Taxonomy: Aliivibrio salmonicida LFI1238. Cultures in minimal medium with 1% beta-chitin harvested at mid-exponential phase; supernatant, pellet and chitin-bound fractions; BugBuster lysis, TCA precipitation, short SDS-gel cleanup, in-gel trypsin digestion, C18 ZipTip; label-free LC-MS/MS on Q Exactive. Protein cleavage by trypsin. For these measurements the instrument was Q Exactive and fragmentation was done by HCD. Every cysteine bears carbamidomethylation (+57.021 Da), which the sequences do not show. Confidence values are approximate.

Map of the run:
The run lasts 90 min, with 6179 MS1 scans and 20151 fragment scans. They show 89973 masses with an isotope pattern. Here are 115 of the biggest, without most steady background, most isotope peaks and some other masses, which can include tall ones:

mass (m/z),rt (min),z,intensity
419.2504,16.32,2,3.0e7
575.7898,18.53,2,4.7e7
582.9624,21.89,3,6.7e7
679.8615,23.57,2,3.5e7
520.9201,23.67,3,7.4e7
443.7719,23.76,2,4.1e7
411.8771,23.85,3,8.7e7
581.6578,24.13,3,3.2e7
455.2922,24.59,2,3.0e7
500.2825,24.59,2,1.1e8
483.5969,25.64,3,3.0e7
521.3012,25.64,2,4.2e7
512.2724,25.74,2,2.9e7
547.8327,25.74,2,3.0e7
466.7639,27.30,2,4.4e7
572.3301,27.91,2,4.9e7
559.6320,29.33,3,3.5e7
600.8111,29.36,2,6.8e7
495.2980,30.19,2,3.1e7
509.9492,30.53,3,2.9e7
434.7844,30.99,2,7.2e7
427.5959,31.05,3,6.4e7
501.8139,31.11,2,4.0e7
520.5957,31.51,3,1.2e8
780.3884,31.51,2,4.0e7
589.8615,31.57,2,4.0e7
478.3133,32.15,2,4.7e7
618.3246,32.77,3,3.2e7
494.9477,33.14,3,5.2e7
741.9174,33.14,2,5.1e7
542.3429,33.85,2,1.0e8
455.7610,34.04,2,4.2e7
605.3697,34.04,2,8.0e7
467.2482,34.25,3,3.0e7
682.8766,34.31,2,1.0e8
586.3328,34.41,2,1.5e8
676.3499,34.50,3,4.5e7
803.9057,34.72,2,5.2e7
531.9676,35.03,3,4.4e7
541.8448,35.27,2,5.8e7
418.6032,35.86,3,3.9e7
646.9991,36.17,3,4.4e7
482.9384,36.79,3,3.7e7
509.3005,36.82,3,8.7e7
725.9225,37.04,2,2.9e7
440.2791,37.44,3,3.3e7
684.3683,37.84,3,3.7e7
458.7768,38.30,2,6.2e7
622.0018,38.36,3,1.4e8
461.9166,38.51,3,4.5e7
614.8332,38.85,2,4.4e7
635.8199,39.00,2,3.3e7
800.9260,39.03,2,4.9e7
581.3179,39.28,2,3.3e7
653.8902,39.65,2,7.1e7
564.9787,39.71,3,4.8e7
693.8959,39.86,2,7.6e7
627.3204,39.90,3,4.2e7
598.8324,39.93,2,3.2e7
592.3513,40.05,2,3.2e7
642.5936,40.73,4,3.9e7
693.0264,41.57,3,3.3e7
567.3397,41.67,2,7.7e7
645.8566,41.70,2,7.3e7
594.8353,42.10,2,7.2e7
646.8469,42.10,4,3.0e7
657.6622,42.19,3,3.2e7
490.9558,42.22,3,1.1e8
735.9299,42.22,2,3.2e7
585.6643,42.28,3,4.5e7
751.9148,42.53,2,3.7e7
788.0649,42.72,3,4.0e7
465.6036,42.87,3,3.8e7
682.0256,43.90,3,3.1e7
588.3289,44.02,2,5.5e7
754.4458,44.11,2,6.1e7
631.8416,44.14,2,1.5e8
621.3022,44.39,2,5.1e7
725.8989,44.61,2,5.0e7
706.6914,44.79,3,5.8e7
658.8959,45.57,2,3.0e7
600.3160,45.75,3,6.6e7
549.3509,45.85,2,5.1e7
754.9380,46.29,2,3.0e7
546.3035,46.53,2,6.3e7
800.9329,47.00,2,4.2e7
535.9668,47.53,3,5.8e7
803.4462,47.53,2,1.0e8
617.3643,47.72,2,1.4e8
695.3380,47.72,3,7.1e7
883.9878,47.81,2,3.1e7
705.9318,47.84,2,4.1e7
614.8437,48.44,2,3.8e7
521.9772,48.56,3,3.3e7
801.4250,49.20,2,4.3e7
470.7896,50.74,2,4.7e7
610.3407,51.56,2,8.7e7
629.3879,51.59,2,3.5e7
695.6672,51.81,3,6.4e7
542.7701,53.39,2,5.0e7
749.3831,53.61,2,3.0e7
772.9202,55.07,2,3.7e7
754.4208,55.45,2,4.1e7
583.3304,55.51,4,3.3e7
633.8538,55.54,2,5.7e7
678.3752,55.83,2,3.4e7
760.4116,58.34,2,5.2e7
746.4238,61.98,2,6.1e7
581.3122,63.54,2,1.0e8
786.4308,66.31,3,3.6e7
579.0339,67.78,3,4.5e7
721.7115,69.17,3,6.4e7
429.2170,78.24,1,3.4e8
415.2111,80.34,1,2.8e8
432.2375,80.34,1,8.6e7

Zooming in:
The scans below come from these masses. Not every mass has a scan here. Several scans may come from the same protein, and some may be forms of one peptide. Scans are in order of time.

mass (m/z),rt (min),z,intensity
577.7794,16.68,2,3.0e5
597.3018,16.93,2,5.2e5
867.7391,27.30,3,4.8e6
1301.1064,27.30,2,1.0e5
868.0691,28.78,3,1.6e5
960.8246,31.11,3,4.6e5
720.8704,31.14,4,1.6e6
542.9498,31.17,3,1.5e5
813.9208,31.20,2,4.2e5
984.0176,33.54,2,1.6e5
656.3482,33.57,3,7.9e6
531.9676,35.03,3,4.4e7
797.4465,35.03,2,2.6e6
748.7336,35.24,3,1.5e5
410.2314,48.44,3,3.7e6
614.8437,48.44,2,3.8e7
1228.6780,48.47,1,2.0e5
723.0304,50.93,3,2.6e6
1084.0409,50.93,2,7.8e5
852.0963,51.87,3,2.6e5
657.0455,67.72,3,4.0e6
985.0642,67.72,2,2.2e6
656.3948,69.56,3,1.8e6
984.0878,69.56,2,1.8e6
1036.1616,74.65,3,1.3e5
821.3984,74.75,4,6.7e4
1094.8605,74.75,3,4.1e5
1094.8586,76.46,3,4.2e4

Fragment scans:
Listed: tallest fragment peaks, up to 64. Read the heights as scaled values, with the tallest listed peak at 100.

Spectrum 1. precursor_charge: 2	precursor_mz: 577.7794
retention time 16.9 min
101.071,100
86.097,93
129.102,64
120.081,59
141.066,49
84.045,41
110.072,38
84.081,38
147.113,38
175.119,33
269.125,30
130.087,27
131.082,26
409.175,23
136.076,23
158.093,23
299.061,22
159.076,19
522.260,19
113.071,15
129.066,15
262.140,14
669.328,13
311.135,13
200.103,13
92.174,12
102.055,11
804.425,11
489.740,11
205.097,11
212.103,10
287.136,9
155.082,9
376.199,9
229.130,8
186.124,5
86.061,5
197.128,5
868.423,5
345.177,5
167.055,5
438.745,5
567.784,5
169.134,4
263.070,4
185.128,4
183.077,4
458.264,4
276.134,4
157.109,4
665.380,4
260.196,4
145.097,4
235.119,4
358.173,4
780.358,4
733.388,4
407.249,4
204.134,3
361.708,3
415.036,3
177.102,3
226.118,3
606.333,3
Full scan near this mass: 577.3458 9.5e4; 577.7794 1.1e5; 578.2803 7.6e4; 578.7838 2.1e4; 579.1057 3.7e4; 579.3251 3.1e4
Possible peptides: {"GTQAQFIM(ox)DK": "99%"}
What each peak is:
* 147.113 = y1 +K
* 262.140 = y2 +D
* 409.175 = y3 +M(ox)
* 522.260 = y4 +I
* 669.328 = y5 +F
* 868.423 = y7 +AQ
* 159.076 = b2 +GT
* 287.136 = b3 +Q
* 358.173 = b4 +A
* 129.102 = y1-H2O
* 130.087 = y1-NH3
* 345.177 = y3-CH4SO
* 458.264 = y4-CH4SO
* 733.388 = y6-CH4SO
* 780.358 = y6-NH3
* 804.425 = y7-CH4SO
* 489.740 = y8-H2O^2+
* 141.066 = b2-H2O
* 269.125 = b3-H2O
* 131.082 = a2
* 200.103 = internal QA
* 263.070 = internal M(ox)D
* 276.134 = internal QF
* 84.045 = immonium Q-NH3
* 84.081 = immonium K-NH3
* 86.097 = immonium L/I
* 101.071 = immonium Q
* 120.081 = immonium F

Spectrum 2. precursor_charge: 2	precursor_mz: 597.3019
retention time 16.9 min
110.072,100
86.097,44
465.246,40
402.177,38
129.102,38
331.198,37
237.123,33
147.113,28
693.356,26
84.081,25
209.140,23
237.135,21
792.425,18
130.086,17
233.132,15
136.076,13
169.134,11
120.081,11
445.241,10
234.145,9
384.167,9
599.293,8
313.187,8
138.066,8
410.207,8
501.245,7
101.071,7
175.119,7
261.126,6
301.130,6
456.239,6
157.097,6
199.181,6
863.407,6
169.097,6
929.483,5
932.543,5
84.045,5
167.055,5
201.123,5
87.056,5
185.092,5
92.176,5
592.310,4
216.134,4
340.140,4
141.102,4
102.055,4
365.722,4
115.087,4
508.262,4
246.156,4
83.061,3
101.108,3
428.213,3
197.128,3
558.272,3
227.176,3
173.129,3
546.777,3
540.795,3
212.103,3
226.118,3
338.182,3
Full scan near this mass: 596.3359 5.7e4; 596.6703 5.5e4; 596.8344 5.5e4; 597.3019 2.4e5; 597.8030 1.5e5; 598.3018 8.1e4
Possible peptides: {"TYHVTFNPSK": "99%"}
What each peak is:
* 147.113 = y1 +K
* 234.145 = y2 +S
* 331.198 = y3 +P
* 445.241 = y4 +N
* 592.310 = y5 +F
* 693.356 = y6 +T
* 792.425 = y7 +V
* 929.483 = y8 +H
* 465.246 = y8^2+
* 546.777 = y9^2+ +Y
* 402.177 = b3 +TYH
* 501.245 = b4 +V
* 863.407 = b7 +TFN
* 129.102 = y1-H2O
* 130.086 = y1-NH3
* 216.134 = y2-H2O
* 313.187 = y3-H2O
* 428.213 = y4-NH3
* 456.239 = y8-H2O^2+
* 384.167 = b3-H2O
* 237.123 = a2
* 157.097 = internal PS-CO
* 173.129 = internal VT-CO
* 185.092 = internal PS
* 201.123 = internal VT
* 209.140 = internal HV-CO
* 212.103 = internal NP
* 237.135 = internal HV
* 301.130 = internal YH
* 338.182 = internal HVT
* 84.081 = immonium K-NH3
* 87.056 = immonium N
* 101.108 = immonium K
* 110.072 = immonium H
* 120.081 = immonium F
* 136.076 = immonium Y

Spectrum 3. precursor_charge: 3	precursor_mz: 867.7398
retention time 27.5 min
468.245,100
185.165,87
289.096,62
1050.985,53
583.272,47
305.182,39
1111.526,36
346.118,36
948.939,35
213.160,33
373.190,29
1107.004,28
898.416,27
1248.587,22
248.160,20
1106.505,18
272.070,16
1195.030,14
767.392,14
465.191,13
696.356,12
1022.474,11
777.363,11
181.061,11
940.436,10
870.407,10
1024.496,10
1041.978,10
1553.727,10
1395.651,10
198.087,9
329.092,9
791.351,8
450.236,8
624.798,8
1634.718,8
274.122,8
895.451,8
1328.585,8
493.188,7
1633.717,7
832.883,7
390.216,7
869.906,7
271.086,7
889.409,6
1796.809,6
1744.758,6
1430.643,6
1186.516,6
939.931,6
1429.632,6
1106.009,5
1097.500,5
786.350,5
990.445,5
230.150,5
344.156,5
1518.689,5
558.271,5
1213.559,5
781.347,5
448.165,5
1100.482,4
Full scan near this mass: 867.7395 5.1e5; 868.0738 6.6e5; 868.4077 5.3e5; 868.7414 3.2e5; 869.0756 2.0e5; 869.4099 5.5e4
Possible peptides: {"VICQGFTGGQGTFHSEQAIDYGTK": "99%"}
What each peak is:
* 248.160 = y2 +TK
* 305.182 = y3 +G
* 468.245 = y4 +Y
* 583.272 = y5 +D
* 696.356 = y6 +I
* 767.392 = y7 +A
* 895.451 = y8 +Q
* 1024.496 = y9 +E
* 1111.526 = y10 +S
* 1248.587 = y11 +H
* 624.798 = y11^2+
* 1395.651 = y12 +F
* 1553.727 = y14 +GT
* 777.363 = y14^2+
* 869.906 = y16^2+ +GQ
* 898.416 = y17^2+ +G
* 948.939 = y18^2+ +T
* 1022.474 = y19^2+ +F
* 1050.985 = y20^2+ +G
* 1195.030 = y22^2+ +CQ
* 213.160 = b2 +VI
* 373.190 = b3 +C
* 558.271 = b5 +QG
* 230.150 = y2-H2O
* 450.236 = y4-H2O
* 832.883 = y15-NH3^2+
* 889.409 = y17-H2O^2+
* 939.931 = y18-H2O^2+
* 1041.978 = y20-H2O^2+
* 1106.009 = y21-H2O^2+
* 1106.505 = y21-NH3^2+
* 1186.516 = y22-NH3^2+
* 185.165 = a2
* 274.122 = internal IC
* 289.096 = internal CQ
* 344.156 = internal TGGQ
* 346.118 = internal CQG
* 493.188 = internal CQGF
* 870.407 = y16^2+ isotope
* 940.436 = y18-H2O^2+ isotope
* 1107.004 = y21-NH3^2+ isotope

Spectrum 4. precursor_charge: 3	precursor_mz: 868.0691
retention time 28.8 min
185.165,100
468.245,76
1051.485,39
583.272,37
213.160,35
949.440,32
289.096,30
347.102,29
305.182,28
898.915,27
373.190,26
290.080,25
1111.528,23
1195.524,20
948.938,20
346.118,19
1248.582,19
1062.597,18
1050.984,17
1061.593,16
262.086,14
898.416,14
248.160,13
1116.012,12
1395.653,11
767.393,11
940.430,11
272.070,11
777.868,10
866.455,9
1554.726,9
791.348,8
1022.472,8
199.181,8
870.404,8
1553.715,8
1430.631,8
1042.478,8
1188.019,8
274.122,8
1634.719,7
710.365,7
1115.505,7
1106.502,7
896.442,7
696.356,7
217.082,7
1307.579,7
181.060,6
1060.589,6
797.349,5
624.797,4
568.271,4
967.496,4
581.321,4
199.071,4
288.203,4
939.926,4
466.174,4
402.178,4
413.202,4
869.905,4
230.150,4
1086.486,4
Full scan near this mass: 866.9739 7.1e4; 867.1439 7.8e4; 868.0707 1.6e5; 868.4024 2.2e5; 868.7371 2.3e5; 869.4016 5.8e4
Relative to scan 3, this peptide measures about 0.99 Da heavier. The peaks in common include scan 3's y11^2+, y12, y14, y16^2+, y17^2+, y18^2+, y19^2+ and y20^2+. Moved by the same mass, divided by the ion's charge: scan 3's y22^2+ to 1195.524.
Possible peptides: {"VICQ(deam)GFTGGQGTFHSEQAIDYGTK": "95%"}
What each peak is:
* 248.160 = y2 +TK
* 305.182 = y3 +G
* 468.245 = y4 +Y
* 583.272 = y5 +D
* 696.356 = y6 +I
* 767.393 = y7 +A
* 1111.528 = y10 +SEQ
* 1248.582 = y11 +H
* 624.797 = y11^2+
* 1395.653 = y12 +F
* 1553.715 = y14 +GT
* 869.905 = y16^2+ +GQ
* 898.416 = y17^2+ +G
* 948.938 = y18^2+ +T
* 1022.472 = y19^2+ +F
* 1050.984 = y20^2+ +G
* 1115.505 = y21^2+ +Q(deam)
* 1195.524 = y22^2+ +C
* 797.349 = y22^3+
* 213.160 = b2 +VI
* 373.190 = b3 +C
* 1106.502 = b11
* 230.150 = y2-H2O
* 939.926 = y18-H2O^2+
* 940.430 = y18-NH3^2+
* 1042.478 = y20-NH3^2+
* 185.165 = a2
* 199.071 = internal SE-H2O
* 217.082 = internal SE
* 262.086 = internal CQ(deam)-CO
* 274.122 = internal IC
* 290.080 = internal CQ(deam)
* 347.102 = internal CQ(deam)G
* 898.915 = y17^2+ isotope
* 949.440 = y18^2+ isotope
* 1051.485 = y20^2+ isotope
* 1116.012 = y21^2+ isotope
* 1554.726 = y14 isotope

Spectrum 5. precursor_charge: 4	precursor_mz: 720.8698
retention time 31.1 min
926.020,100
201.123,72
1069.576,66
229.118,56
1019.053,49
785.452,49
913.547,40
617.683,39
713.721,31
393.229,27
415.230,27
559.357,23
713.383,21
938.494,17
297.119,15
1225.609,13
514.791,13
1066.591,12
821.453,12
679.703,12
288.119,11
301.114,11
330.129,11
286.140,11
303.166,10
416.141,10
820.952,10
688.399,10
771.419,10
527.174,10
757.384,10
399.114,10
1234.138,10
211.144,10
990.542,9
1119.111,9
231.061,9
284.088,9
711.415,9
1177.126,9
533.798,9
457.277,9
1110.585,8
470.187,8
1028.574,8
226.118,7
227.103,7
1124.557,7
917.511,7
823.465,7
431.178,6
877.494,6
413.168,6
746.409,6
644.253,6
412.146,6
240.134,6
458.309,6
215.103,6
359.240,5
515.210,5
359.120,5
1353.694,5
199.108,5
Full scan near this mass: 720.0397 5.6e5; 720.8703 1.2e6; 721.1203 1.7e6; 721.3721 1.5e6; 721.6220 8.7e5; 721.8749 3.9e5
Possible peptides: {"VEGQDDVTGEPLVIREDDKPETVLAR": "99%"}
What each peak is:
* 359.240 = y3 +LAR
* 458.309 = y4 +V
* 559.357 = y5 +T
* 688.399 = y6 +E
* 785.452 = y7 +P
* 393.229 = y7^2+
* 913.547 = y8 +K
* 457.277 = y8^2+
* 1028.574 = y9 +D
* 514.791 = y9^2+
* 771.419 = y13^2+
* 820.952 = y14^2+ +V
* 877.494 = y15^2+ +L
* 926.020 = y16^2+ +P
* 617.683 = y16^3+
* 990.542 = y17^2+ +E
* 1019.053 = y18^2+ +G
* 679.703 = y18^3+
* 1069.576 = y19^2+ +T
* 713.383 = y19^3+
* 1119.111 = y20^2+ +V
* 746.409 = y20^3+
* 1234.138 = y22^2+ +DD
* 229.118 = b2 +VE
* 286.140 = b3 +G
* 644.253 = b6 +QDD
* 917.511 = y16-NH3^2+
* 201.123 = a2
* 199.108 = internal EP-CO
* 211.144 = internal PL
* 215.103 = internal DV
* 227.103 = internal EP
* 231.061 = internal DD
* 288.119 = internal TGE
* 301.114 = internal GQD
* 330.129 = internal DDV
* 359.120 = internal QDD
* 416.141 = internal GQDD
* 431.178 = internal DDVT
* 713.721 = y19^3+ isotope
* 821.453 = y14^2+ isotope

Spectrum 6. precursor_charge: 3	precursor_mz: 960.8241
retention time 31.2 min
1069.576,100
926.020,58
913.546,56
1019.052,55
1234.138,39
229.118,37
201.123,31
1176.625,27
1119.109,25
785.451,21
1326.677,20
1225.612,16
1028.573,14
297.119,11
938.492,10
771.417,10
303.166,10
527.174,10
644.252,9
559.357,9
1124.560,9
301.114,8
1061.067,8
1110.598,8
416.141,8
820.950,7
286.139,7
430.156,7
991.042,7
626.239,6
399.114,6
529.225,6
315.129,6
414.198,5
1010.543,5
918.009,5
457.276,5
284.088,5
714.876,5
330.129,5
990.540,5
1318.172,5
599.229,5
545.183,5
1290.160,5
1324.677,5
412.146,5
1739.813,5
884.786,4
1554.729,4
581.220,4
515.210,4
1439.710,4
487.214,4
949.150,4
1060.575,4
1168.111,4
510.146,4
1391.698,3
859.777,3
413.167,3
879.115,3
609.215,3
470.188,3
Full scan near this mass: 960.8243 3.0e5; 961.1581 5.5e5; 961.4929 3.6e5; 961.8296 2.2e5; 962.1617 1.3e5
Same neutral mass as scan 5, in a different charge state and at about the same time. The peaks in common include that scan's y13^2+, y14^2+, y16^2+, y17^2+, y18^2+, y19^2+, y20^2+ and y22^2+.
Possible peptides: {"VEGQDDVTGEPLVIREDDKPETVLAR": "99%"}
What each peak is:
* 559.357 = y5
* 785.451 = y7 +PE
* 913.546 = y8 +K
* 457.276 = y8^2+
* 1028.573 = y9 +D
* 714.876 = y12^2+ +RED
* 771.417 = y13^2+ +I
* 820.950 = y14^2+ +V
* 926.020 = y16^2+ +PL
* 990.540 = y17^2+ +E
* 1019.052 = y18^2+ +G
* 1069.576 = y19^2+ +T
* 1119.109 = y20^2+ +V
* 1176.625 = y21^2+ +D
* 1234.138 = y22^2+ +D
* 1326.677 = y24^2+ +GQ
* 884.786 = y24^3+
* 229.118 = b2 +VE
* 286.139 = b3 +G
* 414.198 = b4 +Q
* 529.225 = b5 +D
* 644.252 = b6 +D
* 1060.575 = y19-H2O^2+
* 1061.067 = y19-NH3^2+
* 1110.598 = y20-NH3^2+
* 1168.111 = y21-NH3^2+
* 626.239 = b6-H2O
* 201.123 = a2
* 297.119 = internal EGQ-H2O
* 301.114 = internal GQD
* 315.129 = internal EGQ
* 330.129 = internal DDV
* 416.141 = internal GQDD
* 430.156 = internal EGQD
* 991.042 = y17^2+ isotope

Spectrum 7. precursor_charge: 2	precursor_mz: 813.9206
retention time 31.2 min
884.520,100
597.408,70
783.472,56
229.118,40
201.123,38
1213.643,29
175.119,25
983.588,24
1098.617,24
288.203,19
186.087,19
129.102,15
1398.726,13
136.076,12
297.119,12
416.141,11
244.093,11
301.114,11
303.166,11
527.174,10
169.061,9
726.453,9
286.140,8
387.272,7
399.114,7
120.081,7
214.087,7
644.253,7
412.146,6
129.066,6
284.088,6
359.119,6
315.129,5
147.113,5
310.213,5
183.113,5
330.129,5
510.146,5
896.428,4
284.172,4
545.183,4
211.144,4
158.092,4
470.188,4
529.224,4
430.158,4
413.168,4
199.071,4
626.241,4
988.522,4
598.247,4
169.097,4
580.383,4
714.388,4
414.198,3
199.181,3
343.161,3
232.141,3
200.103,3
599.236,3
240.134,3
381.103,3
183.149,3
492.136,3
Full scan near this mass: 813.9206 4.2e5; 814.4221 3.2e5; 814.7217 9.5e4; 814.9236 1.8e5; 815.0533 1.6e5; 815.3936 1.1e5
Relative to scan 5, this peptide measures about 1253.62 Da lighter. Shared peaks include that scan's b2, b3 and b6.
Possible peptides: {"VEGQDDVTGEPLVIR": "99%"}
What each peak is:
* 175.119 = y1 +R
* 288.203 = y2 +I
* 387.272 = y3 +V
* 597.408 = y5 +PL
* 726.453 = y6 +E
* 783.472 = y7 +G
* 884.520 = y8 +T
* 983.588 = y9 +V
* 1098.617 = y10 +D
* 1213.643 = y11 +D
* 1398.726 = y13 +GQ
* 229.118 = b2 +VE
* 286.140 = b3 +G
* 414.198 = b4 +Q
* 529.224 = b5 +D
* 644.253 = b6 +D
* 158.092 = y1-NH3
* 580.383 = y5-NH3
* 626.241 = b6-H2O
* 201.123 = a2
* 183.149 = internal PL-CO
* 186.087 = internal GQ
* 211.144 = internal PL
* 244.093 = internal QD
* 297.119 = internal EGQ-H2O
* 301.114 = internal GQD
* 310.213 = internal PLV
* 315.129 = internal EGQ
* 330.129 = internal DDV
* 359.119 = internal QDD
* 416.141 = internal GQDD
* 430.158 = internal EGQD

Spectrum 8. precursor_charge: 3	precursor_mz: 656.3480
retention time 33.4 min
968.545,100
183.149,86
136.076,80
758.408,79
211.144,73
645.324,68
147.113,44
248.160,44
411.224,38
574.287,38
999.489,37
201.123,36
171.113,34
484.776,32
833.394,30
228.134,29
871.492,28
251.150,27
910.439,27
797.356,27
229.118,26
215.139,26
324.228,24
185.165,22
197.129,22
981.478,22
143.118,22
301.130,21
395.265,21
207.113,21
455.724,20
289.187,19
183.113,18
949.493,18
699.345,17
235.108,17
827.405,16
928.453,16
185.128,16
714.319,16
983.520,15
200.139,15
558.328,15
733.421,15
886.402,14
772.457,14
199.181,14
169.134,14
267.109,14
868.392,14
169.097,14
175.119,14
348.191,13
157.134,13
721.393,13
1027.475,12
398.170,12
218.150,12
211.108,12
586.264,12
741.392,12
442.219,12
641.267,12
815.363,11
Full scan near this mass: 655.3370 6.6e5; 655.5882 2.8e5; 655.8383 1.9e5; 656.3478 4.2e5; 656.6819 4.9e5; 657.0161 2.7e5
Possible peptides: {"LGVYHEQTAPLIAYYTK": "99%"}
What each peak is:
* 147.113 = y1 +K
* 248.160 = y2 +T
* 411.224 = y3 +Y
* 574.287 = y4 +Y
* 645.324 = y5 +A
* 758.408 = y6 +I
* 871.492 = y7 +L
* 968.545 = y8 +P
* 484.776 = y8^2+
* 171.113 = b2 +LG
* 699.345 = b6
* 827.405 = b7 +Q
* 928.453 = b8 +T
* 999.489 = b9 +A
* 910.439 = b8-H2O
* 455.724 = b8-H2O^2+
* 981.478 = b9-H2O
* 143.118 = a2
* 157.134 = internal IA-CO
* 169.097 = internal AP
* 183.149 = internal PL-CO
* 185.128 = internal IA
* 207.113 = internal AY-CO
* 211.144 = internal PL
* 235.108 = internal AY
* 267.109 = internal HE
* 301.130 = internal YH
* 324.228 = internal PLI
* 348.191 = internal IAY
* 395.265 = internal APLI
* 398.170 = internal AYY
* 558.328 = internal PLIAY
* 721.393 = internal PLIAYY
* 136.076 = immonium Y

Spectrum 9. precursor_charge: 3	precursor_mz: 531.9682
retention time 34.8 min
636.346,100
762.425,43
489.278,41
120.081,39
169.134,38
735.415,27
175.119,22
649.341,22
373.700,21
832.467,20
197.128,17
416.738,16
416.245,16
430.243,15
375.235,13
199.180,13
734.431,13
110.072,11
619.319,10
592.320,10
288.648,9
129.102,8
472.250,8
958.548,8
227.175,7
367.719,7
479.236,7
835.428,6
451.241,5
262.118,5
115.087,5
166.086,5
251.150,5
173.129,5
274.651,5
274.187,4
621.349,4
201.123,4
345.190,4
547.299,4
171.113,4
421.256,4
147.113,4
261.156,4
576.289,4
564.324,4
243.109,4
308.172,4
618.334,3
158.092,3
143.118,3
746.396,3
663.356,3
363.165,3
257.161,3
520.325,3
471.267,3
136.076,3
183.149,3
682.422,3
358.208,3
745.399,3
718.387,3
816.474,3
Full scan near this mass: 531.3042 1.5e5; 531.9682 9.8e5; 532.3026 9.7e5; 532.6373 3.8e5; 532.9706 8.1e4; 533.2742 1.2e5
Possible peptides: {"GGQVHLGLPVFNTVR": "99%"}
What each peak is:
* 175.119 = y1 +R
* 274.187 = y2 +V
* 375.235 = y3 +T
* 489.278 = y4 +N
* 636.346 = y5 +F
* 735.415 = y6 +V
* 832.467 = y7 +P
* 416.738 = y7^2+
* 243.109 = b3 +GGQ
* 479.236 = b5 +VH
* 592.320 = b6 +L
* 649.341 = b7 +G
* 762.425 = b8 +L
* 430.243 = b9^2+ +P
* 958.548 = b10 +V
* 158.092 = y1-NH3
* 257.161 = y2-NH3
* 358.208 = y3-NH3
* 471.267 = y4-H2O
* 472.250 = y4-NH3
* 618.334 = y5-H2O
* 619.319 = y5-NH3
* 718.387 = y6-NH3
* 745.399 = b8-NH3
* 451.241 = a5
* 564.324 = a6
* 621.349 = a7
* 734.431 = a8
* 143.118 = internal LG-CO
* 169.134 = internal PV-CO
* 171.113 = internal LG
* 173.129 = internal TV-CO
* 197.128 = internal PV
* 201.123 = internal TV
* 251.150 = internal HL
* 262.118 = internal FN
* 308.172 = internal HLG
* 363.165 = internal FNT
* 421.256 = internal HLGL
* 110.072 = immonium H
* 120.081 = immonium F

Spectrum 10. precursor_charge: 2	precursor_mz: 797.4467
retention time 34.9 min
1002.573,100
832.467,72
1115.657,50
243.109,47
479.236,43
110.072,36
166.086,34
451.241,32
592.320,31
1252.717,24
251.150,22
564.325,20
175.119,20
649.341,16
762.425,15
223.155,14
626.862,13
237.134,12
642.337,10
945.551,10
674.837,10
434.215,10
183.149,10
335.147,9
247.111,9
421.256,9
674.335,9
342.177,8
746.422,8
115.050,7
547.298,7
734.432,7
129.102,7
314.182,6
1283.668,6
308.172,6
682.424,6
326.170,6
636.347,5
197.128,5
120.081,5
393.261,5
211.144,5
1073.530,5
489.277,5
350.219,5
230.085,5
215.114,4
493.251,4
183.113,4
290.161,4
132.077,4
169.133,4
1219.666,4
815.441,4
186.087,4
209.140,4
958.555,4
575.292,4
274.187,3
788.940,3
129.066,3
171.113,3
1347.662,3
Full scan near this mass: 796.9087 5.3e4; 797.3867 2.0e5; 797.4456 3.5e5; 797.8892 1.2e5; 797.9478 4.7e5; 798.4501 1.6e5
The same neutral mass as scan 9, at another charge and at about the same time. The peaks in common include that scan's b7, b8, b10, y1, y2, y4, y5 and y7.
Possible peptides: {"GGQVHLGLPVFNTVR": "99%"}
What each peak is:
* 175.119 = y1 +R
* 274.187 = y2 +V
* 489.277 = y4 +NT
* 636.347 = y5 +F
* 832.467 = y7 +PV
* 945.551 = y8 +L
* 1002.573 = y9 +G
* 1115.657 = y10 +L
* 1252.717 = y11 +H
* 626.862 = y11^2+
* 115.050 = b2 +GG
* 243.109 = b3 +Q
* 342.177 = b4 +V
* 479.236 = b5 +H
* 592.320 = b6 +L
* 649.341 = b7 +G
* 762.425 = b8 +L
* 958.555 = b10 +PV
* 1219.666 = b12 +FN
* 815.441 = y7-NH3
* 575.292 = b6-NH3
* 215.114 = a3
* 314.182 = a4
* 451.241 = a5
* 564.325 = a6
* 734.432 = a8
* 788.940 = prec-NH3^2+
* 169.133 = internal PV-CO
* 171.113 = internal LG
* 183.149 = internal LP-CO
* 186.087 = internal GQ
* 197.128 = internal PV
* 209.140 = internal VH-CO
* 211.144 = internal LP
* 223.155 = internal HL-CO
* 237.134 = internal VH
* 251.150 = internal HL
* 308.172 = internal HLG
* 350.219 = internal VHL
* 421.256 = internal HLGL
* 110.072 = immonium H
* 120.081 = immonium F

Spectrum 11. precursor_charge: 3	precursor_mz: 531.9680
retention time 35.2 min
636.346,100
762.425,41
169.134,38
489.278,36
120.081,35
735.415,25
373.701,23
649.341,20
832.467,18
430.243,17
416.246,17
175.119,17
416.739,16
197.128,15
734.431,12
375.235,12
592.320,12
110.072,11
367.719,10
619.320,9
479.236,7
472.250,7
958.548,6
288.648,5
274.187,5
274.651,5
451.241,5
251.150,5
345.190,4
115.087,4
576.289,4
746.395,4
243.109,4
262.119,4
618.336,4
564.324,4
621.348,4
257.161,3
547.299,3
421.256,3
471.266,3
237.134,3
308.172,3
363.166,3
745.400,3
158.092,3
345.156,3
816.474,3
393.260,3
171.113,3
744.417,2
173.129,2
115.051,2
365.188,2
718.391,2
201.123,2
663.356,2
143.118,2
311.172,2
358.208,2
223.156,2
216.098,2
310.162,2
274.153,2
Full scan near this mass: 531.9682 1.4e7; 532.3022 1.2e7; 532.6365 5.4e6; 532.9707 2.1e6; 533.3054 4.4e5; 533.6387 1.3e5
Same precursor as scan 9 and at about the same time. The peaks in common include that scan's y1, y2, y3, y4, y5, y6, y7 and y7^2+.
Possible peptides: {"GGQVHLGLPVFNTVR": "99%"}
What each peak is:
* 175.119 = y1 +R
* 274.187 = y2 +V
* 375.235 = y3 +T
* 489.278 = y4 +N
* 636.346 = y5 +F
* 735.415 = y6 +V
* 832.467 = y7 +P
* 416.739 = y7^2+
* 115.051 = b2 +GG
* 243.109 = b3 +Q
* 479.236 = b5 +VH
* 592.320 = b6 +L
* 649.341 = b7 +G
* 762.425 = b8 +L
* 430.243 = b9^2+ +P
* 958.548 = b10 +V
* 158.092 = y1-NH3
* 257.161 = y2-NH3
* 358.208 = y3-NH3
* 471.266 = y4-H2O
* 472.250 = y4-NH3
* 618.336 = y5-H2O
* 619.320 = y5-NH3
* 310.162 = y5-NH3^2+
* 718.391 = y6-NH3
* 744.417 = b8-H2O
* 745.400 = b8-NH3
* 451.241 = a5
* 564.324 = a6
* 621.348 = a7
* 734.431 = a8
* 143.118 = internal LG-CO
* 169.134 = internal PV-CO
* 171.113 = internal LG
* 173.129 = internal TV-CO
* 197.128 = internal PV
* 201.123 = internal TV
* 216.098 = internal NT
* 223.156 = internal HL-CO
* 237.134 = internal VH
* 251.150 = internal HL
* 262.119 = internal FN
* 308.172 = internal HLG
* 345.156 = internal FNT-H2O
* 363.166 = internal FNT
* 421.256 = internal HLGL
* 110.072 = immonium H
* 120.081 = immonium F

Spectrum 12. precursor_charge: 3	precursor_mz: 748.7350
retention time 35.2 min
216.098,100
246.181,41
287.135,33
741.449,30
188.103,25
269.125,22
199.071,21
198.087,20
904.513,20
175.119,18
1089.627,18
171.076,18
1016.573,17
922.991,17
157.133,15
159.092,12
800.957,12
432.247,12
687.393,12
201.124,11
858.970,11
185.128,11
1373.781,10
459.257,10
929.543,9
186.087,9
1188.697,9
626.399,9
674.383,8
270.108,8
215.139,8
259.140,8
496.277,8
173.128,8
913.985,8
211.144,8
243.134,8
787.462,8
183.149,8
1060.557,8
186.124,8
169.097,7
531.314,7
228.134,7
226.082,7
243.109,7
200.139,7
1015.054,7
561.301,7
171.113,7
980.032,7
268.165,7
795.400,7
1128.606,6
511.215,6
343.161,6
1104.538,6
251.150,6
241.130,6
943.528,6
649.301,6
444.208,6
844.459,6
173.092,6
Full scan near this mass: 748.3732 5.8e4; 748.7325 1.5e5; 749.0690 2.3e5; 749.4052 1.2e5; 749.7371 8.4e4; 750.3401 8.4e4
Possible peptides: no reliable match

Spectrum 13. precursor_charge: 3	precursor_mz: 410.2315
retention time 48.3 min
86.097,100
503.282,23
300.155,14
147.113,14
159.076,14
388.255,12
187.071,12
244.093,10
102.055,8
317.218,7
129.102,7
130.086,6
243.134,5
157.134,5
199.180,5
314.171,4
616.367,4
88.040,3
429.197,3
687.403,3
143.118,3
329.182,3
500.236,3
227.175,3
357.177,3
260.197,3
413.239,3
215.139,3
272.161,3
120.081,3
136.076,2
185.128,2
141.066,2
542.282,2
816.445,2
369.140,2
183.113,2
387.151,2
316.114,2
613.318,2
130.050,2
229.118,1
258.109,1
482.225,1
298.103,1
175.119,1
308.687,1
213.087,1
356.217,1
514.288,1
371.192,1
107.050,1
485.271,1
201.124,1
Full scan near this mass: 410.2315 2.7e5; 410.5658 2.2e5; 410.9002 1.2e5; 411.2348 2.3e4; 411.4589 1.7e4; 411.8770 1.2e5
Possible peptides: {"DAILEAIDAGIK": "99%"}
What each peak is:
* 147.113 = y1 +K
* 260.197 = y2 +I
* 317.218 = y3 +G
* 388.255 = y4 +A
* 503.282 = y5 +D
* 616.367 = y6 +I
* 308.687 = y6^2+
* 687.403 = y7 +A
* 816.445 = y8 +E
* 187.071 = b2 +DA
* 300.155 = b3 +I
* 413.239 = b4 +L
* 542.282 = b5 +E
* 613.318 = b6 +A
* 129.102 = y1-H2O
* 130.086 = y1-NH3
* 485.271 = y5-H2O
* 88.040 = a1
* 159.076 = a2
* 272.161 = a3
* 514.288 = a5
* 157.134 = internal AI-CO
* 185.128 = internal AI
* 199.180 = internal IL-CO
* 201.124 = internal ID-CO
* 215.139 = internal LE-CO
* 227.175 = internal IL
* 229.118 = internal ID
* 243.134 = internal LE
* 244.093 = internal DAG
* 314.171 = internal LEA
* 356.217 = internal ILE
* 357.177 = internal IDAG
* 371.192 = internal AIDA
* 429.197 = internal EAID
* 86.097 = immonium L/I
* 102.055 = immonium E

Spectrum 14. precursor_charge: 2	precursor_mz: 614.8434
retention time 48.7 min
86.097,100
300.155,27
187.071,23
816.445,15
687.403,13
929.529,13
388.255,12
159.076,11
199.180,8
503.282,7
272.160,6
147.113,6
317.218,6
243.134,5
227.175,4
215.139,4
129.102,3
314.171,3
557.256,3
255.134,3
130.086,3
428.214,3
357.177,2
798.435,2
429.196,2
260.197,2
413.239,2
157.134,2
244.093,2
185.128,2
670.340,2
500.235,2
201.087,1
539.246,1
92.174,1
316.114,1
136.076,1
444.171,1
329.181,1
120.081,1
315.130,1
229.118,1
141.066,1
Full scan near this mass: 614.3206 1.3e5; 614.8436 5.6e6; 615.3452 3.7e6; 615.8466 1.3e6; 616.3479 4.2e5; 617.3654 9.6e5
The same neutral mass as scan 13, in a different charge state and at about the same time. The peaks in common include scan 13's b4, y1, y2, y3, y4, y5, y7 and y8.
Possible peptides: {"DAILEAIDAGIK": "99%"}
What each peak is:
* 147.113 = y1 +K
* 260.197 = y2 +I
* 317.218 = y3 +G
* 388.255 = y4 +A
* 503.282 = y5 +D
* 687.403 = y7 +AI
* 816.445 = y8 +E
* 929.529 = y9 +L
* 187.071 = b2 +DA
* 300.155 = b3 +I
* 413.239 = b4 +L
* 129.102 = y1-H2O
* 130.086 = y1-NH3
* 798.435 = y8-H2O
* 159.076 = a2
* 272.160 = a3
* 157.134 = internal AI-CO
* 185.128 = internal AI
* 199.180 = internal IL-CO
* 201.087 = internal EA
* 215.139 = internal LE-CO
* 227.175 = internal IL
* 229.118 = internal ID
* 243.134 = internal LE
* 244.093 = internal DAG
* 314.171 = internal LEA
* 357.177 = internal IDAG
* 429.196 = internal EAID
* 86.097 = immonium L/I

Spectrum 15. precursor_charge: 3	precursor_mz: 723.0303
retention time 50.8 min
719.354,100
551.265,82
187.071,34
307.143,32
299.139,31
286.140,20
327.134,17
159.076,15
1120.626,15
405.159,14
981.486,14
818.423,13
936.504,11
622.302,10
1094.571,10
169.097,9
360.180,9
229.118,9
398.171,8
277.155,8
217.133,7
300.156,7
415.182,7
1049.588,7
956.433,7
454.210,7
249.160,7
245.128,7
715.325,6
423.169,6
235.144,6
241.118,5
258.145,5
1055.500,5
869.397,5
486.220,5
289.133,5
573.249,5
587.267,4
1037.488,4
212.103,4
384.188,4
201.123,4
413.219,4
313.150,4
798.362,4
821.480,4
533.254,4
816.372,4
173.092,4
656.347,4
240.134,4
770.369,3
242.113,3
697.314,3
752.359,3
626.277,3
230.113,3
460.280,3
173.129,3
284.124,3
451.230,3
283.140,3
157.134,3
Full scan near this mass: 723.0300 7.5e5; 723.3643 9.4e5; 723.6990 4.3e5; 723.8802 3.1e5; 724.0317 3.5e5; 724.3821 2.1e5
Possible peptides: {"DAVEATGATASVIYVPAPFCK": "99%"}
What each peak is:
* 307.143 = y2 +CK
* 454.210 = y3 +F
* 551.265 = y4 +P
* 622.302 = y5 +A
* 719.354 = y6 +P
* 360.180 = y6^2+
* 818.423 = y7 +V
* 981.486 = y8 +Y
* 1094.571 = y9 +I
* 187.071 = b2 +DA
* 286.140 = b3 +V
* 415.182 = b4 +E
* 486.220 = b5 +A
* 587.267 = b6 +T
* 715.325 = b8 +GA
* 816.372 = b9 +T
* 289.133 = y2-H2O
* 533.254 = y4-H2O
* 626.277 = b7-H2O
* 697.314 = b8-H2O
* 798.362 = b9-H2O
* 869.397 = b10-H2O
* 956.433 = b11-H2O
* 1055.500 = b12-H2O
* 159.076 = a2
* 258.145 = a3
* 169.097 = internal PA
* 173.092 = internal AT
* 201.123 = internal VE-CO
* 212.103 = internal ATG-H2O
* 217.133 = internal PF-CO
* 229.118 = internal VE
* 230.113 = internal ATG
* 245.128 = internal PF
* 249.160 = internal IY-CO
* 277.155 = internal IY
* 300.156 = internal AVE
* 405.159 = internal PFC
* 413.219 = internal PAPF
* 573.249 = internal PAPFC
Probable co-eluting peptide: YYAIDFTLAEIK (2+), giving b2 327.134, b3 398.171, y4 460.280, y7 821.480, y8 936.504, y9 1049.588, y10 1120.626

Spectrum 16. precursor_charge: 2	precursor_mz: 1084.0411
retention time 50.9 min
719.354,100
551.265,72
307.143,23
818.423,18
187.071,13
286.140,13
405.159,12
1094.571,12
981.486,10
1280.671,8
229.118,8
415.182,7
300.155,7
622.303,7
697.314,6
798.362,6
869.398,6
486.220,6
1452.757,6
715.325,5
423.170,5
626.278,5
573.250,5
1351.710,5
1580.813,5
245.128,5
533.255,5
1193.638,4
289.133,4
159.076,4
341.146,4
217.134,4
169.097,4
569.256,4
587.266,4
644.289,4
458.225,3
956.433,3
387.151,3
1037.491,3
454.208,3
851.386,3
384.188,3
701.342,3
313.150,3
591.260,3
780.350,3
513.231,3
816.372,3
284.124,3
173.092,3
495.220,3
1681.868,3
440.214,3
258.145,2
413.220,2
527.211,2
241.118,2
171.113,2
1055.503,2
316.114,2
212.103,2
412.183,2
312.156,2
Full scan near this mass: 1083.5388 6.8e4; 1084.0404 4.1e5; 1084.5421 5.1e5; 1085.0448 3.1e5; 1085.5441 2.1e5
The same neutral mass as scan 15, at another charge and at about the same time. Shared peaks include that scan's y2, y3, y4, y5, y6, y7, y8 and y9.
Possible peptides: {"DAVEATGATASVIYVPAPFCK": "99%"}
What each peak is:
* 307.143 = y2 +CK
* 454.208 = y3 +F
* 551.265 = y4 +P
* 622.303 = y5 +A
* 719.354 = y6 +P
* 818.423 = y7 +V
* 981.486 = y8 +Y
* 1094.571 = y9 +I
* 1193.638 = y10 +V
* 1280.671 = y11 +S
* 1351.710 = y12 +A
* 1452.757 = y13 +T
* 1580.813 = y15 +GA
* 1681.868 = y16 +T
* 187.071 = b2 +DA
* 286.140 = b3 +V
* 415.182 = b4 +E
* 486.220 = b5 +A
* 587.266 = b6 +T
* 644.289 = b7 +G
* 715.325 = b8 +A
* 816.372 = b9 +T
* 289.133 = y2-H2O
* 533.255 = y4-H2O
* 569.256 = b6-H2O
* 626.278 = b7-H2O
* 697.314 = b8-H2O
* 798.362 = b9-H2O
* 869.398 = b10-H2O
* 956.433 = b11-H2O
* 1055.503 = b12-H2O
* 159.076 = a2
* 258.145 = a3
* 458.225 = a5
* 169.097 = internal PA
* 171.113 = internal AV
* 173.092 = internal AT
* 217.134 = internal PF-CO
* 229.118 = internal VE
* 245.128 = internal PF
* 300.155 = internal AVE
* 405.159 = internal PFC
* 413.220 = internal PAPF
* 573.250 = internal PAPFC

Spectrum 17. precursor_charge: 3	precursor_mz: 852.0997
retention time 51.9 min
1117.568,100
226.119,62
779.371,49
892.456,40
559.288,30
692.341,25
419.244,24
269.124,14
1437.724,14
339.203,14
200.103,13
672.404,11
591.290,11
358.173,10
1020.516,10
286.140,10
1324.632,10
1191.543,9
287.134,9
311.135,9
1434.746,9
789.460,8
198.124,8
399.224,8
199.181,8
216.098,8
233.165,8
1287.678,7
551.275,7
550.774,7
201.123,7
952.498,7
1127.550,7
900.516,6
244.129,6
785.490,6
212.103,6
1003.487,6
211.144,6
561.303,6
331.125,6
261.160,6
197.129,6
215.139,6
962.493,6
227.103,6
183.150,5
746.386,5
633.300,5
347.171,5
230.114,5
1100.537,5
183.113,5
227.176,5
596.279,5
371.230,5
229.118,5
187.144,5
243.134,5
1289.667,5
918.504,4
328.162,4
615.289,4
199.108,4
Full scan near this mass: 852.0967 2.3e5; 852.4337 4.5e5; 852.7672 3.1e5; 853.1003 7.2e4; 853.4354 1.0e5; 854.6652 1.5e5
Possible peptides: {"GTQAQFIMDKFGIPQISTGDMLR": "99%"}
What each peak is:
* 419.244 = y3 +MLR
* 591.290 = y5 +GD
* 692.341 = y6 +T
* 779.371 = y7 +S
* 892.456 = y8 +I
* 1020.516 = y9 +Q
* 1117.568 = y10 +P
* 559.288 = y10^2+
* 1287.678 = y12 +GI
* 1434.746 = y13 +F
* 287.134 = b3 +GTQ
* 358.173 = b4 +A
* 633.300 = b6 +QF
* 746.386 = b7 +I
* 1324.632 = b12
* 1437.724 = b13 +I
* 1003.487 = y9-NH3
* 1100.537 = y10-NH3
* 550.774 = y10-NH3^2+
* 952.498 = y17-H2O^2+
* 269.124 = b3-H2O
* 615.289 = b6-H2O
* 183.113 = internal IS-H2O
* 183.150 = internal IP-CO
* 198.124 = internal PQ-CO
* 200.103 = internal QA
* 201.123 = internal IS
* 211.144 = internal IP
* 212.103 = internal TQ-H2O
* 226.119 = internal PQ
* 230.114 = internal TQ
* 233.165 = internal FI-CO
* 244.129 = internal DK
* 261.160 = internal FI
* 328.162 = internal QAQ
* 339.203 = internal IPQ
* 347.171 = internal AQF
* 551.275 = y10-NH3^2+ isotope

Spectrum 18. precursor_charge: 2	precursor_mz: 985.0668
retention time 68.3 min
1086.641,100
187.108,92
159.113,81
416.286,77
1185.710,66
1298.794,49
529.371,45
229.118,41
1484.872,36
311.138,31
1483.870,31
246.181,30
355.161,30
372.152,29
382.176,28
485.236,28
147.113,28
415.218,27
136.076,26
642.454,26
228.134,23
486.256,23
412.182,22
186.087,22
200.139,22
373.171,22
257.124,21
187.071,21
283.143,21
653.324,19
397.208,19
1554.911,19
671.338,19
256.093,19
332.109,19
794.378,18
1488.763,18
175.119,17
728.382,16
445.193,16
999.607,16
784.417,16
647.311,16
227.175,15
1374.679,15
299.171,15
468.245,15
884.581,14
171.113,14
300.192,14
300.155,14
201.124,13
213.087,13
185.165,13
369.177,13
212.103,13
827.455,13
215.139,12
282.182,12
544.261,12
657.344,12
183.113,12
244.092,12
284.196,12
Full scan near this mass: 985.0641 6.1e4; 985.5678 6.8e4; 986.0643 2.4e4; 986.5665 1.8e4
Possible peptides: {"SVIDAGQLVSDEIILGLVK": "99%"}
What each peak is:
* 147.113 = y1 +K
* 246.181 = y2 +V
* 416.286 = y4 +GL
* 529.371 = y5 +L
* 642.454 = y6 +I
* 884.581 = y8 +EI
* 999.607 = y9 +D
* 1086.641 = y10 +S
* 1185.710 = y11 +V
* 1298.794 = y12 +L
* 1483.870 = y14 +GQ
* 1554.911 = y15 +A
* 187.108 = b2 +SV
* 300.192 = b3 +I
* 415.218 = b4 +D
* 486.256 = b5 +A
* 671.338 = b7 +GQ
* 784.417 = b8 +L
* 282.182 = b3-H2O
* 397.208 = b4-H2O
* 468.245 = b5-H2O
* 653.324 = b7-H2O
* 159.113 = a2
* 171.113 = internal LG
* 186.087 = internal GQ
* 187.071 = internal DA
* 201.124 = internal ID-CO
* 227.175 = internal II
* 229.118 = internal ID
* 244.092 = internal DAG
* 257.124 = internal AGQ
* 284.196 = internal ILG
* 299.171 = internal GQL
* 300.155 = internal IDA
* 332.109 = internal SDE
* 372.152 = internal DAGQ
* 445.193 = internal SDEI
* 1484.872 = y14 isotope

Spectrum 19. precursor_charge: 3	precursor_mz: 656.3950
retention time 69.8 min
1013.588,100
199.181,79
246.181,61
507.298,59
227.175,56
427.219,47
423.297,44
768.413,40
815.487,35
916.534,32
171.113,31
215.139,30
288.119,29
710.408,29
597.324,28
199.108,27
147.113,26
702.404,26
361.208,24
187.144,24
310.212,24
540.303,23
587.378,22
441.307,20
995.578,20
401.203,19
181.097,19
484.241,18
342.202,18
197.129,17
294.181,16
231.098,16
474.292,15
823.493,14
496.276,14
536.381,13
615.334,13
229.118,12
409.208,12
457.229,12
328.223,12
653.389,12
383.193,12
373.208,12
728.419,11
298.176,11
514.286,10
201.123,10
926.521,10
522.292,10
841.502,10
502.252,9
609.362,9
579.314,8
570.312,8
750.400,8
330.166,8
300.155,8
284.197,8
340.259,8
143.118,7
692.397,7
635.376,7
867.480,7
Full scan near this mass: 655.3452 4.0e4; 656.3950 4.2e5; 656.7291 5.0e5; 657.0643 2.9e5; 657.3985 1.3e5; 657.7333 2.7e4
Possible peptides: {"LIITITEGIPTLDLLDVK": "99%"}
What each peak is:
* 147.113 = y1 +K
* 246.181 = y2 +V
* 361.208 = y3 +D
* 474.292 = y4 +L
* 587.378 = y5 +L
* 702.404 = y6 +D
* 815.487 = y7 +L
* 916.534 = y8 +T
* 1013.588 = y9 +P
* 507.298 = y9^2+
* 227.175 = b2 +LI
* 340.259 = b3 +I
* 441.307 = b4 +T
* 841.502 = b8
* 995.578 = y9-H2O
* 423.297 = b4-H2O
* 536.381 = b5-H2O
* 823.493 = b8-H2O
* 199.181 = a2
* 143.118 = internal GI-CO
* 171.113 = internal GI
* 181.097 = internal PT-H2O
* 187.144 = internal IT-CO
* 197.129 = internal IT-H2O
* 199.108 = internal PT
* 201.123 = internal LD-CO
* 215.139 = internal IT
* 229.118 = internal LD
* 231.098 = internal TE
* 288.119 = internal TEG
* 300.155 = internal EGI
* 310.212 = internal IIT-H2O
* 328.223 = internal IIT
* 330.166 = internal TLD
* 342.202 = internal LDL
* 401.203 = internal ITEG
* 427.219 = internal PTLD
* 457.229 = internal DLLD
* 540.303 = internal PTLDL
* 653.389 = internal PTLDLL

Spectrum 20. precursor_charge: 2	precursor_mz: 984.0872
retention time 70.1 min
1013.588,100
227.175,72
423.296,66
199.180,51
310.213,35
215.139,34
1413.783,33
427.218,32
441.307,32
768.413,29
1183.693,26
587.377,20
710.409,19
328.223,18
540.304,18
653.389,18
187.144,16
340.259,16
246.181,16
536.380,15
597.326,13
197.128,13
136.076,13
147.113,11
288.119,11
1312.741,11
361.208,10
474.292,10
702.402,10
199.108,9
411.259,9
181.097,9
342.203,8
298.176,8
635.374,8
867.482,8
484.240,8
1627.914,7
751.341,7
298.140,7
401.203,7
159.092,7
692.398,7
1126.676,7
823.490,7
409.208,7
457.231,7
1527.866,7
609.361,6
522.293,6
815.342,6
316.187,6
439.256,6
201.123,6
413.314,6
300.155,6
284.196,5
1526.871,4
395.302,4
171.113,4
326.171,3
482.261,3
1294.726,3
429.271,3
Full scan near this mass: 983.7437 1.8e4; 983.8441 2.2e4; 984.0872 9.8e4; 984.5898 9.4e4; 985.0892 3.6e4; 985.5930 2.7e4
Same neutral mass as scan 19, in a different charge state and at about the same time. Recurring here: that scan's b4, y1, y2, y3, y4, y5, y6 and y9.
Possible peptides: {"LIITITEGIPTLDLLDVK": "99%"}
What each peak is:
* 147.113 = y1 +K
* 246.181 = y2 +V
* 361.208 = y3 +D
* 474.292 = y4 +L
* 587.377 = y5 +L
* 702.402 = y6 +D
* 1013.588 = y9 +PTL
* 1126.676 = y10 +I
* 1183.693 = y11 +G
* 1312.741 = y12 +E
* 1413.783 = y13 +T
* 1526.871 = y14 +I
* 1627.914 = y15 +T
* 227.175 = b2 +LI
* 340.259 = b3 +I
* 441.307 = b4 +T
* 1294.726 = y12-H2O
* 423.296 = b4-H2O
* 536.380 = b5-H2O
* 823.490 = b8-H2O
* 199.180 = a2
* 413.314 = a4
* 171.113 = internal GI
* 181.097 = internal PT-H2O
* 187.144 = internal IT-CO
* 197.128 = internal IT-H2O
* 199.108 = internal PT
* 215.139 = internal IT
* 288.119 = internal TEG
* 298.176 = internal TIT-H2O
* 300.155 = internal EGI
* 310.213 = internal IIT-H2O
* 316.187 = internal TIT
* 328.223 = internal IIT
* 342.203 = internal LDL
* 401.203 = internal ITEG
* 427.218 = internal PTLD
* 429.271 = internal ITIT
* 457.231 = internal DLLD
* 540.304 = internal PTLDL
* 653.389 = internal PTLDLL
* 1527.866 = y14 isotope

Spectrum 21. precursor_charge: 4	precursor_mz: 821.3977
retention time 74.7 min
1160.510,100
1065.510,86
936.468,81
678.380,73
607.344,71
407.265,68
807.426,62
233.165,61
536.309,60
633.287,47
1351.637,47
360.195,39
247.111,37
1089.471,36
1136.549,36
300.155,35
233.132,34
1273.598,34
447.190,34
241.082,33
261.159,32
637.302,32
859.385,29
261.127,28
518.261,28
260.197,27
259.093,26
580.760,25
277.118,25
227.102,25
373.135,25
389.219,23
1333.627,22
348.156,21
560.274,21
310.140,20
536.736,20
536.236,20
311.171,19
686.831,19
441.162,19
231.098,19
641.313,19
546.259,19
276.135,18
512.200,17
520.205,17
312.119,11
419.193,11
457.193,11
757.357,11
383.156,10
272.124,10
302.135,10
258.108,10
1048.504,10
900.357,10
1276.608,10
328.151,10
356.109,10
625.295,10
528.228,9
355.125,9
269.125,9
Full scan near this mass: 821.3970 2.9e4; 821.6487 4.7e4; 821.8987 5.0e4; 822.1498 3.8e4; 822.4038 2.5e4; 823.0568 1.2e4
Possible peptides: {"LFQEDPETEAIVM(ox)IGEIGGTAEEEAAEFIK": "99%"}
What each peak is:
* 260.197 = y2 +IK
* 407.265 = y3 +F
* 536.309 = y4 +E
* 607.344 = y5 +A
* 678.380 = y6 +A
* 807.426 = y7 +E
* 936.468 = y8 +E
* 1065.510 = y9 +E
* 1136.549 = y10 +A
* 1351.637 = y13 +GGT
* 261.159 = b2 +LF
* 389.219 = b3 +Q
* 518.261 = b4 +E
* 633.287 = b5 +D
* 859.385 = b7 +PE
* 1089.471 = b9 +TE
* 1160.510 = b10 +A
* 1273.598 = b11 +I
* 1276.608 = y12-H2O
* 1333.627 = y13-H2O
* 233.165 = a2
* 227.102 = internal PE
* 231.098 = internal ET
* 233.132 = internal M(ox)I-CO
* 241.082 = internal EE-H2O
* 247.111 = internal VM(ox)
* 258.108 = internal QE
* 259.093 = internal EE
* 261.127 = internal M(ox)I
* 272.124 = internal EAA
* 276.135 = internal FQ
* 277.118 = internal EF
* 300.155 = internal IGE
* 302.135 = internal TEA
* 310.140 = internal PET-H2O
* 328.151 = internal PET
* 348.156 = internal AEF
* 355.125 = internal QED-H2O
* 360.195 = internal IVM(ox)
* 373.135 = internal QED
* 419.193 = internal AAEF
* 447.190 = internal M(ox)IGE
* 457.193 = internal PETE
* 520.205 = internal FQED
* 528.228 = internal PETEA
* 641.313 = internal PETEAI

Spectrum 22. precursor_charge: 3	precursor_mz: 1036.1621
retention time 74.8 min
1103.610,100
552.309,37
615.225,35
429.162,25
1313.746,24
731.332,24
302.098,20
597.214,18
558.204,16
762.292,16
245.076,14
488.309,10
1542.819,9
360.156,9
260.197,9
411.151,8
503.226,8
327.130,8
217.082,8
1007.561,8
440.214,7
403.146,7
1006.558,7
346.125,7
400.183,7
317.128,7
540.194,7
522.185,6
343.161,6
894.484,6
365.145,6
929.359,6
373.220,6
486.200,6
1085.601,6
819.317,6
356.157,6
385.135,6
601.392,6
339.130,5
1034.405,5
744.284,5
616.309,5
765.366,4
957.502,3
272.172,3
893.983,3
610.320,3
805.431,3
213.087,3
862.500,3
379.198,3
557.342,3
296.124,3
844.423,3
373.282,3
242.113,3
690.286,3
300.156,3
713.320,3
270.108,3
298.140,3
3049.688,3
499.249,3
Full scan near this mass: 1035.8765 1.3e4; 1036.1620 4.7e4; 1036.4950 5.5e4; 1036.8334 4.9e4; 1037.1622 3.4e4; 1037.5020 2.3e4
Possible peptides: {"(pyro)-QTTDEGFGQSTCVGIGGDPIPGSNFIDILK": "99%"}
What each peak is:
* 260.197 = y2 +LK
* 373.282 = y3 +I
* 488.309 = y4 +D
* 601.392 = y5 +I
* 862.500 = y7 +NF
* 1006.558 = y9 +GS
* 1103.610 = y10 +P
* 552.309 = y10^2+
* 1313.746 = y12 +PI
* 1542.819 = y15 +GGD
* 213.087 = b2 +(pyro)-QT
* 429.162 = b4 +TD
* 558.204 = b5 +E
* 615.225 = b6 +G
* 762.292 = b7 +F
* 819.317 = b8 +G
* 1034.405 = b10 +QS
* 1085.601 = y10-H2O
* 296.124 = b3-H2O
* 411.151 = b4-H2O
* 540.194 = b5-H2O
* 597.214 = b6-H2O
* 744.284 = b7-H2O
* 929.359 = b9-H2O
* 217.082 = internal TD
* 242.113 = internal PGS
* 245.076 = internal DE
* 270.108 = internal GDP
* 302.098 = internal DEG
* 317.128 = internal CVG
* 327.130 = internal GGDP
* 343.161 = internal IGGD
* 346.125 = internal TDE
* 356.157 = internal PGSN
* 403.146 = internal TDEG
* 503.226 = internal PGSNF
* 616.309 = internal PGSNFI
* 1007.561 = y9 isotope

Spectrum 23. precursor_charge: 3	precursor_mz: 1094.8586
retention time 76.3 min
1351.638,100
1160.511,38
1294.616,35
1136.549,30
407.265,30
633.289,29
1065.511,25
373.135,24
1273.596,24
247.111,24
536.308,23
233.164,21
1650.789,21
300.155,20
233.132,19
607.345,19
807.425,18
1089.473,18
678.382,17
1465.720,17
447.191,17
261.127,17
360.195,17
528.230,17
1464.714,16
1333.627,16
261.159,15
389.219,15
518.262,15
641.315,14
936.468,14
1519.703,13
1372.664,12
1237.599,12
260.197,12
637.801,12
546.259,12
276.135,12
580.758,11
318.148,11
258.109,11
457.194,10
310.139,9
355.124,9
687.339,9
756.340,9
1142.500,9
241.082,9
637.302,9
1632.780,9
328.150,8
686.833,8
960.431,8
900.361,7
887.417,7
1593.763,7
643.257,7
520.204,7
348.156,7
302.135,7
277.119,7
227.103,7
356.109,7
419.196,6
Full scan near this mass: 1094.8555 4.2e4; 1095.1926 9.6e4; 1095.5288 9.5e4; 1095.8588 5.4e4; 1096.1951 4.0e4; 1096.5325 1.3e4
The same neutral mass as scan 21, at another charge, but 2 min later. The peaks in common include that scan's y4, y5, y6, y7, y8, y9, y10 and y13.
Possible peptides: {"LFQEDPETEAIVM(ox)IGEIGGTAEEEAAEFIK": "99%"}
What each peak is:
* 260.197 = y2 +IK
* 407.265 = y3 +F
* 536.308 = y4 +E
* 607.345 = y5 +A
* 678.382 = y6 +A
* 807.425 = y7 +E
* 936.468 = y8 +E
* 1065.511 = y9 +E
* 1136.549 = y10 +A
* 1237.599 = y11 +T
* 1294.616 = y12 +G
* 1351.638 = y13 +G
* 1464.714 = y14 +I
* 1593.763 = y15 +E
* 1650.789 = y16 +G
* 261.159 = b2 +LF
* 389.219 = b3 +Q
* 518.262 = b4 +E
* 633.289 = b5 +D
* 960.431 = b8 +PET
* 1089.473 = b9 +E
* 1160.511 = b10 +A
* 1273.596 = b11 +I
* 1372.664 = b12 +V
* 1519.703 = b13 +M(ox)
* 1632.780 = b14 +I
* 1333.627 = y13-H2O
* 1142.500 = b10-H2O
* 233.164 = a2
* 227.103 = internal PE
* 233.132 = internal M(ox)I-CO
* 247.111 = internal VM(ox)
* 258.109 = internal QE
* 261.127 = internal M(ox)I
* 276.135 = internal FQ
* 277.119 = internal EF
* 300.155 = internal IGE
* 302.135 = internal TEA
* 310.139 = internal PET-H2O
* 318.148 = internal M(ox)IG
* 328.150 = internal PET
* 348.156 = internal AEF
* 355.124 = internal QED-H2O
* 360.195 = internal IVM(ox)
* 373.135 = internal QED
* 419.196 = internal AAEF
* 447.191 = internal M(ox)IGE
* 457.194 = internal PETE
* 520.204 = internal FQED
* 528.230 = internal PETEA
* 641.315 = internal PETEAI
* 1465.720 = y14 isotope

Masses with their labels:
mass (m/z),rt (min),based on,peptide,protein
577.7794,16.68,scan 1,GTQAQFIM(ox)DK,adk
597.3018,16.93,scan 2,TYHVTFNPSK,adk
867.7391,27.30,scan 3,VICQGFTGGQGTFHSEQAIDYGTK,sucD
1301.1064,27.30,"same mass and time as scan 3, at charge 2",VICQGFTGGQGTFHSEQAIDYGTK,sucD
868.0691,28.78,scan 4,VICQ(deam)GFTGGQGTFHSEQAIDYGTK,sucD
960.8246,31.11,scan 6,VEGQDDVTGEPLVIREDDKPETVLAR,adk
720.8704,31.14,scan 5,VEGQDDVTGEPLVIREDDKPETVLAR,adk
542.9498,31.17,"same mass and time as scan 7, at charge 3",VEGQDDVTGEPLVIR,adk
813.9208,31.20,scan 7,VEGQDDVTGEPLVIR,adk
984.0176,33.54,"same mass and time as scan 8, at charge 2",LGVYHEQTAPLIAYYTK,adk
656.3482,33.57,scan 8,LGVYHEQTAPLIAYYTK,adk
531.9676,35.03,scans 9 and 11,GGQVHLGLPVFNTVR,sucD
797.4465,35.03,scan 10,GGQVHLGLPVFNTVR,sucD
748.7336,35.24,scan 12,not assigned,-
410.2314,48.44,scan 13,DAILEAIDAGIK,sucD
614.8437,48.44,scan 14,DAILEAIDAGIK,sucD
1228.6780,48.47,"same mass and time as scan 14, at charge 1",DAILEAIDAGIK,sucD
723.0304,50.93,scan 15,DAVEATGATASVIYVPAPFCK,sucD
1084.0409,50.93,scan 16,DAVEATGATASVIYVPAPFCK,sucD
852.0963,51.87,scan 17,GTQAQFIMDKFGIPQISTGDMLR,adk
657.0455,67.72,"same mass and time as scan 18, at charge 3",SVIDAGQLVSDEIILGLVK,adk
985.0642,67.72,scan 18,SVIDAGQLVSDEIILGLVK,adk
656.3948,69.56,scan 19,LIITITEGIPTLDLLDVK,sucD
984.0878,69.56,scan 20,LIITITEGIPTLDLLDVK,sucD
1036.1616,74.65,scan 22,(pyro)-QTTDEGFGQSTCVGIGGDPIPGSNFIDILK,sucD
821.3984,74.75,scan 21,LFQEDPETEAIVM(ox)IGEIGGTAEEEAAEFIK,sucD
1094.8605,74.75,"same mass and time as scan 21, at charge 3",LFQEDPETEAIVM(ox)IGEIGGTAEEEAAEFIK,sucD
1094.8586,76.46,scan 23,LFQEDPETEAIVM(ox)IGEIGGTAEEEAAEFIK,sucD

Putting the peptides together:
- Scans 1, 2, 5, 6, 7, 8, 17 and 18: 7 peptides of Adenylate kinase (adk, B6EHK0). These scans cover residues 14-36, 52-70 and 133-185 of its 215 residues.
- Scans 3, 4, 9, 10, 11, 13, 14, 15, 16, 19, 20, 21, 22 and 23: 7 peptides of Succinate--CoA ligase [ADP-forming] subunit alpha (sucD, B6EHV7). These scans cover residues 11-34, 44-109 and 164-223 of its 290 residues.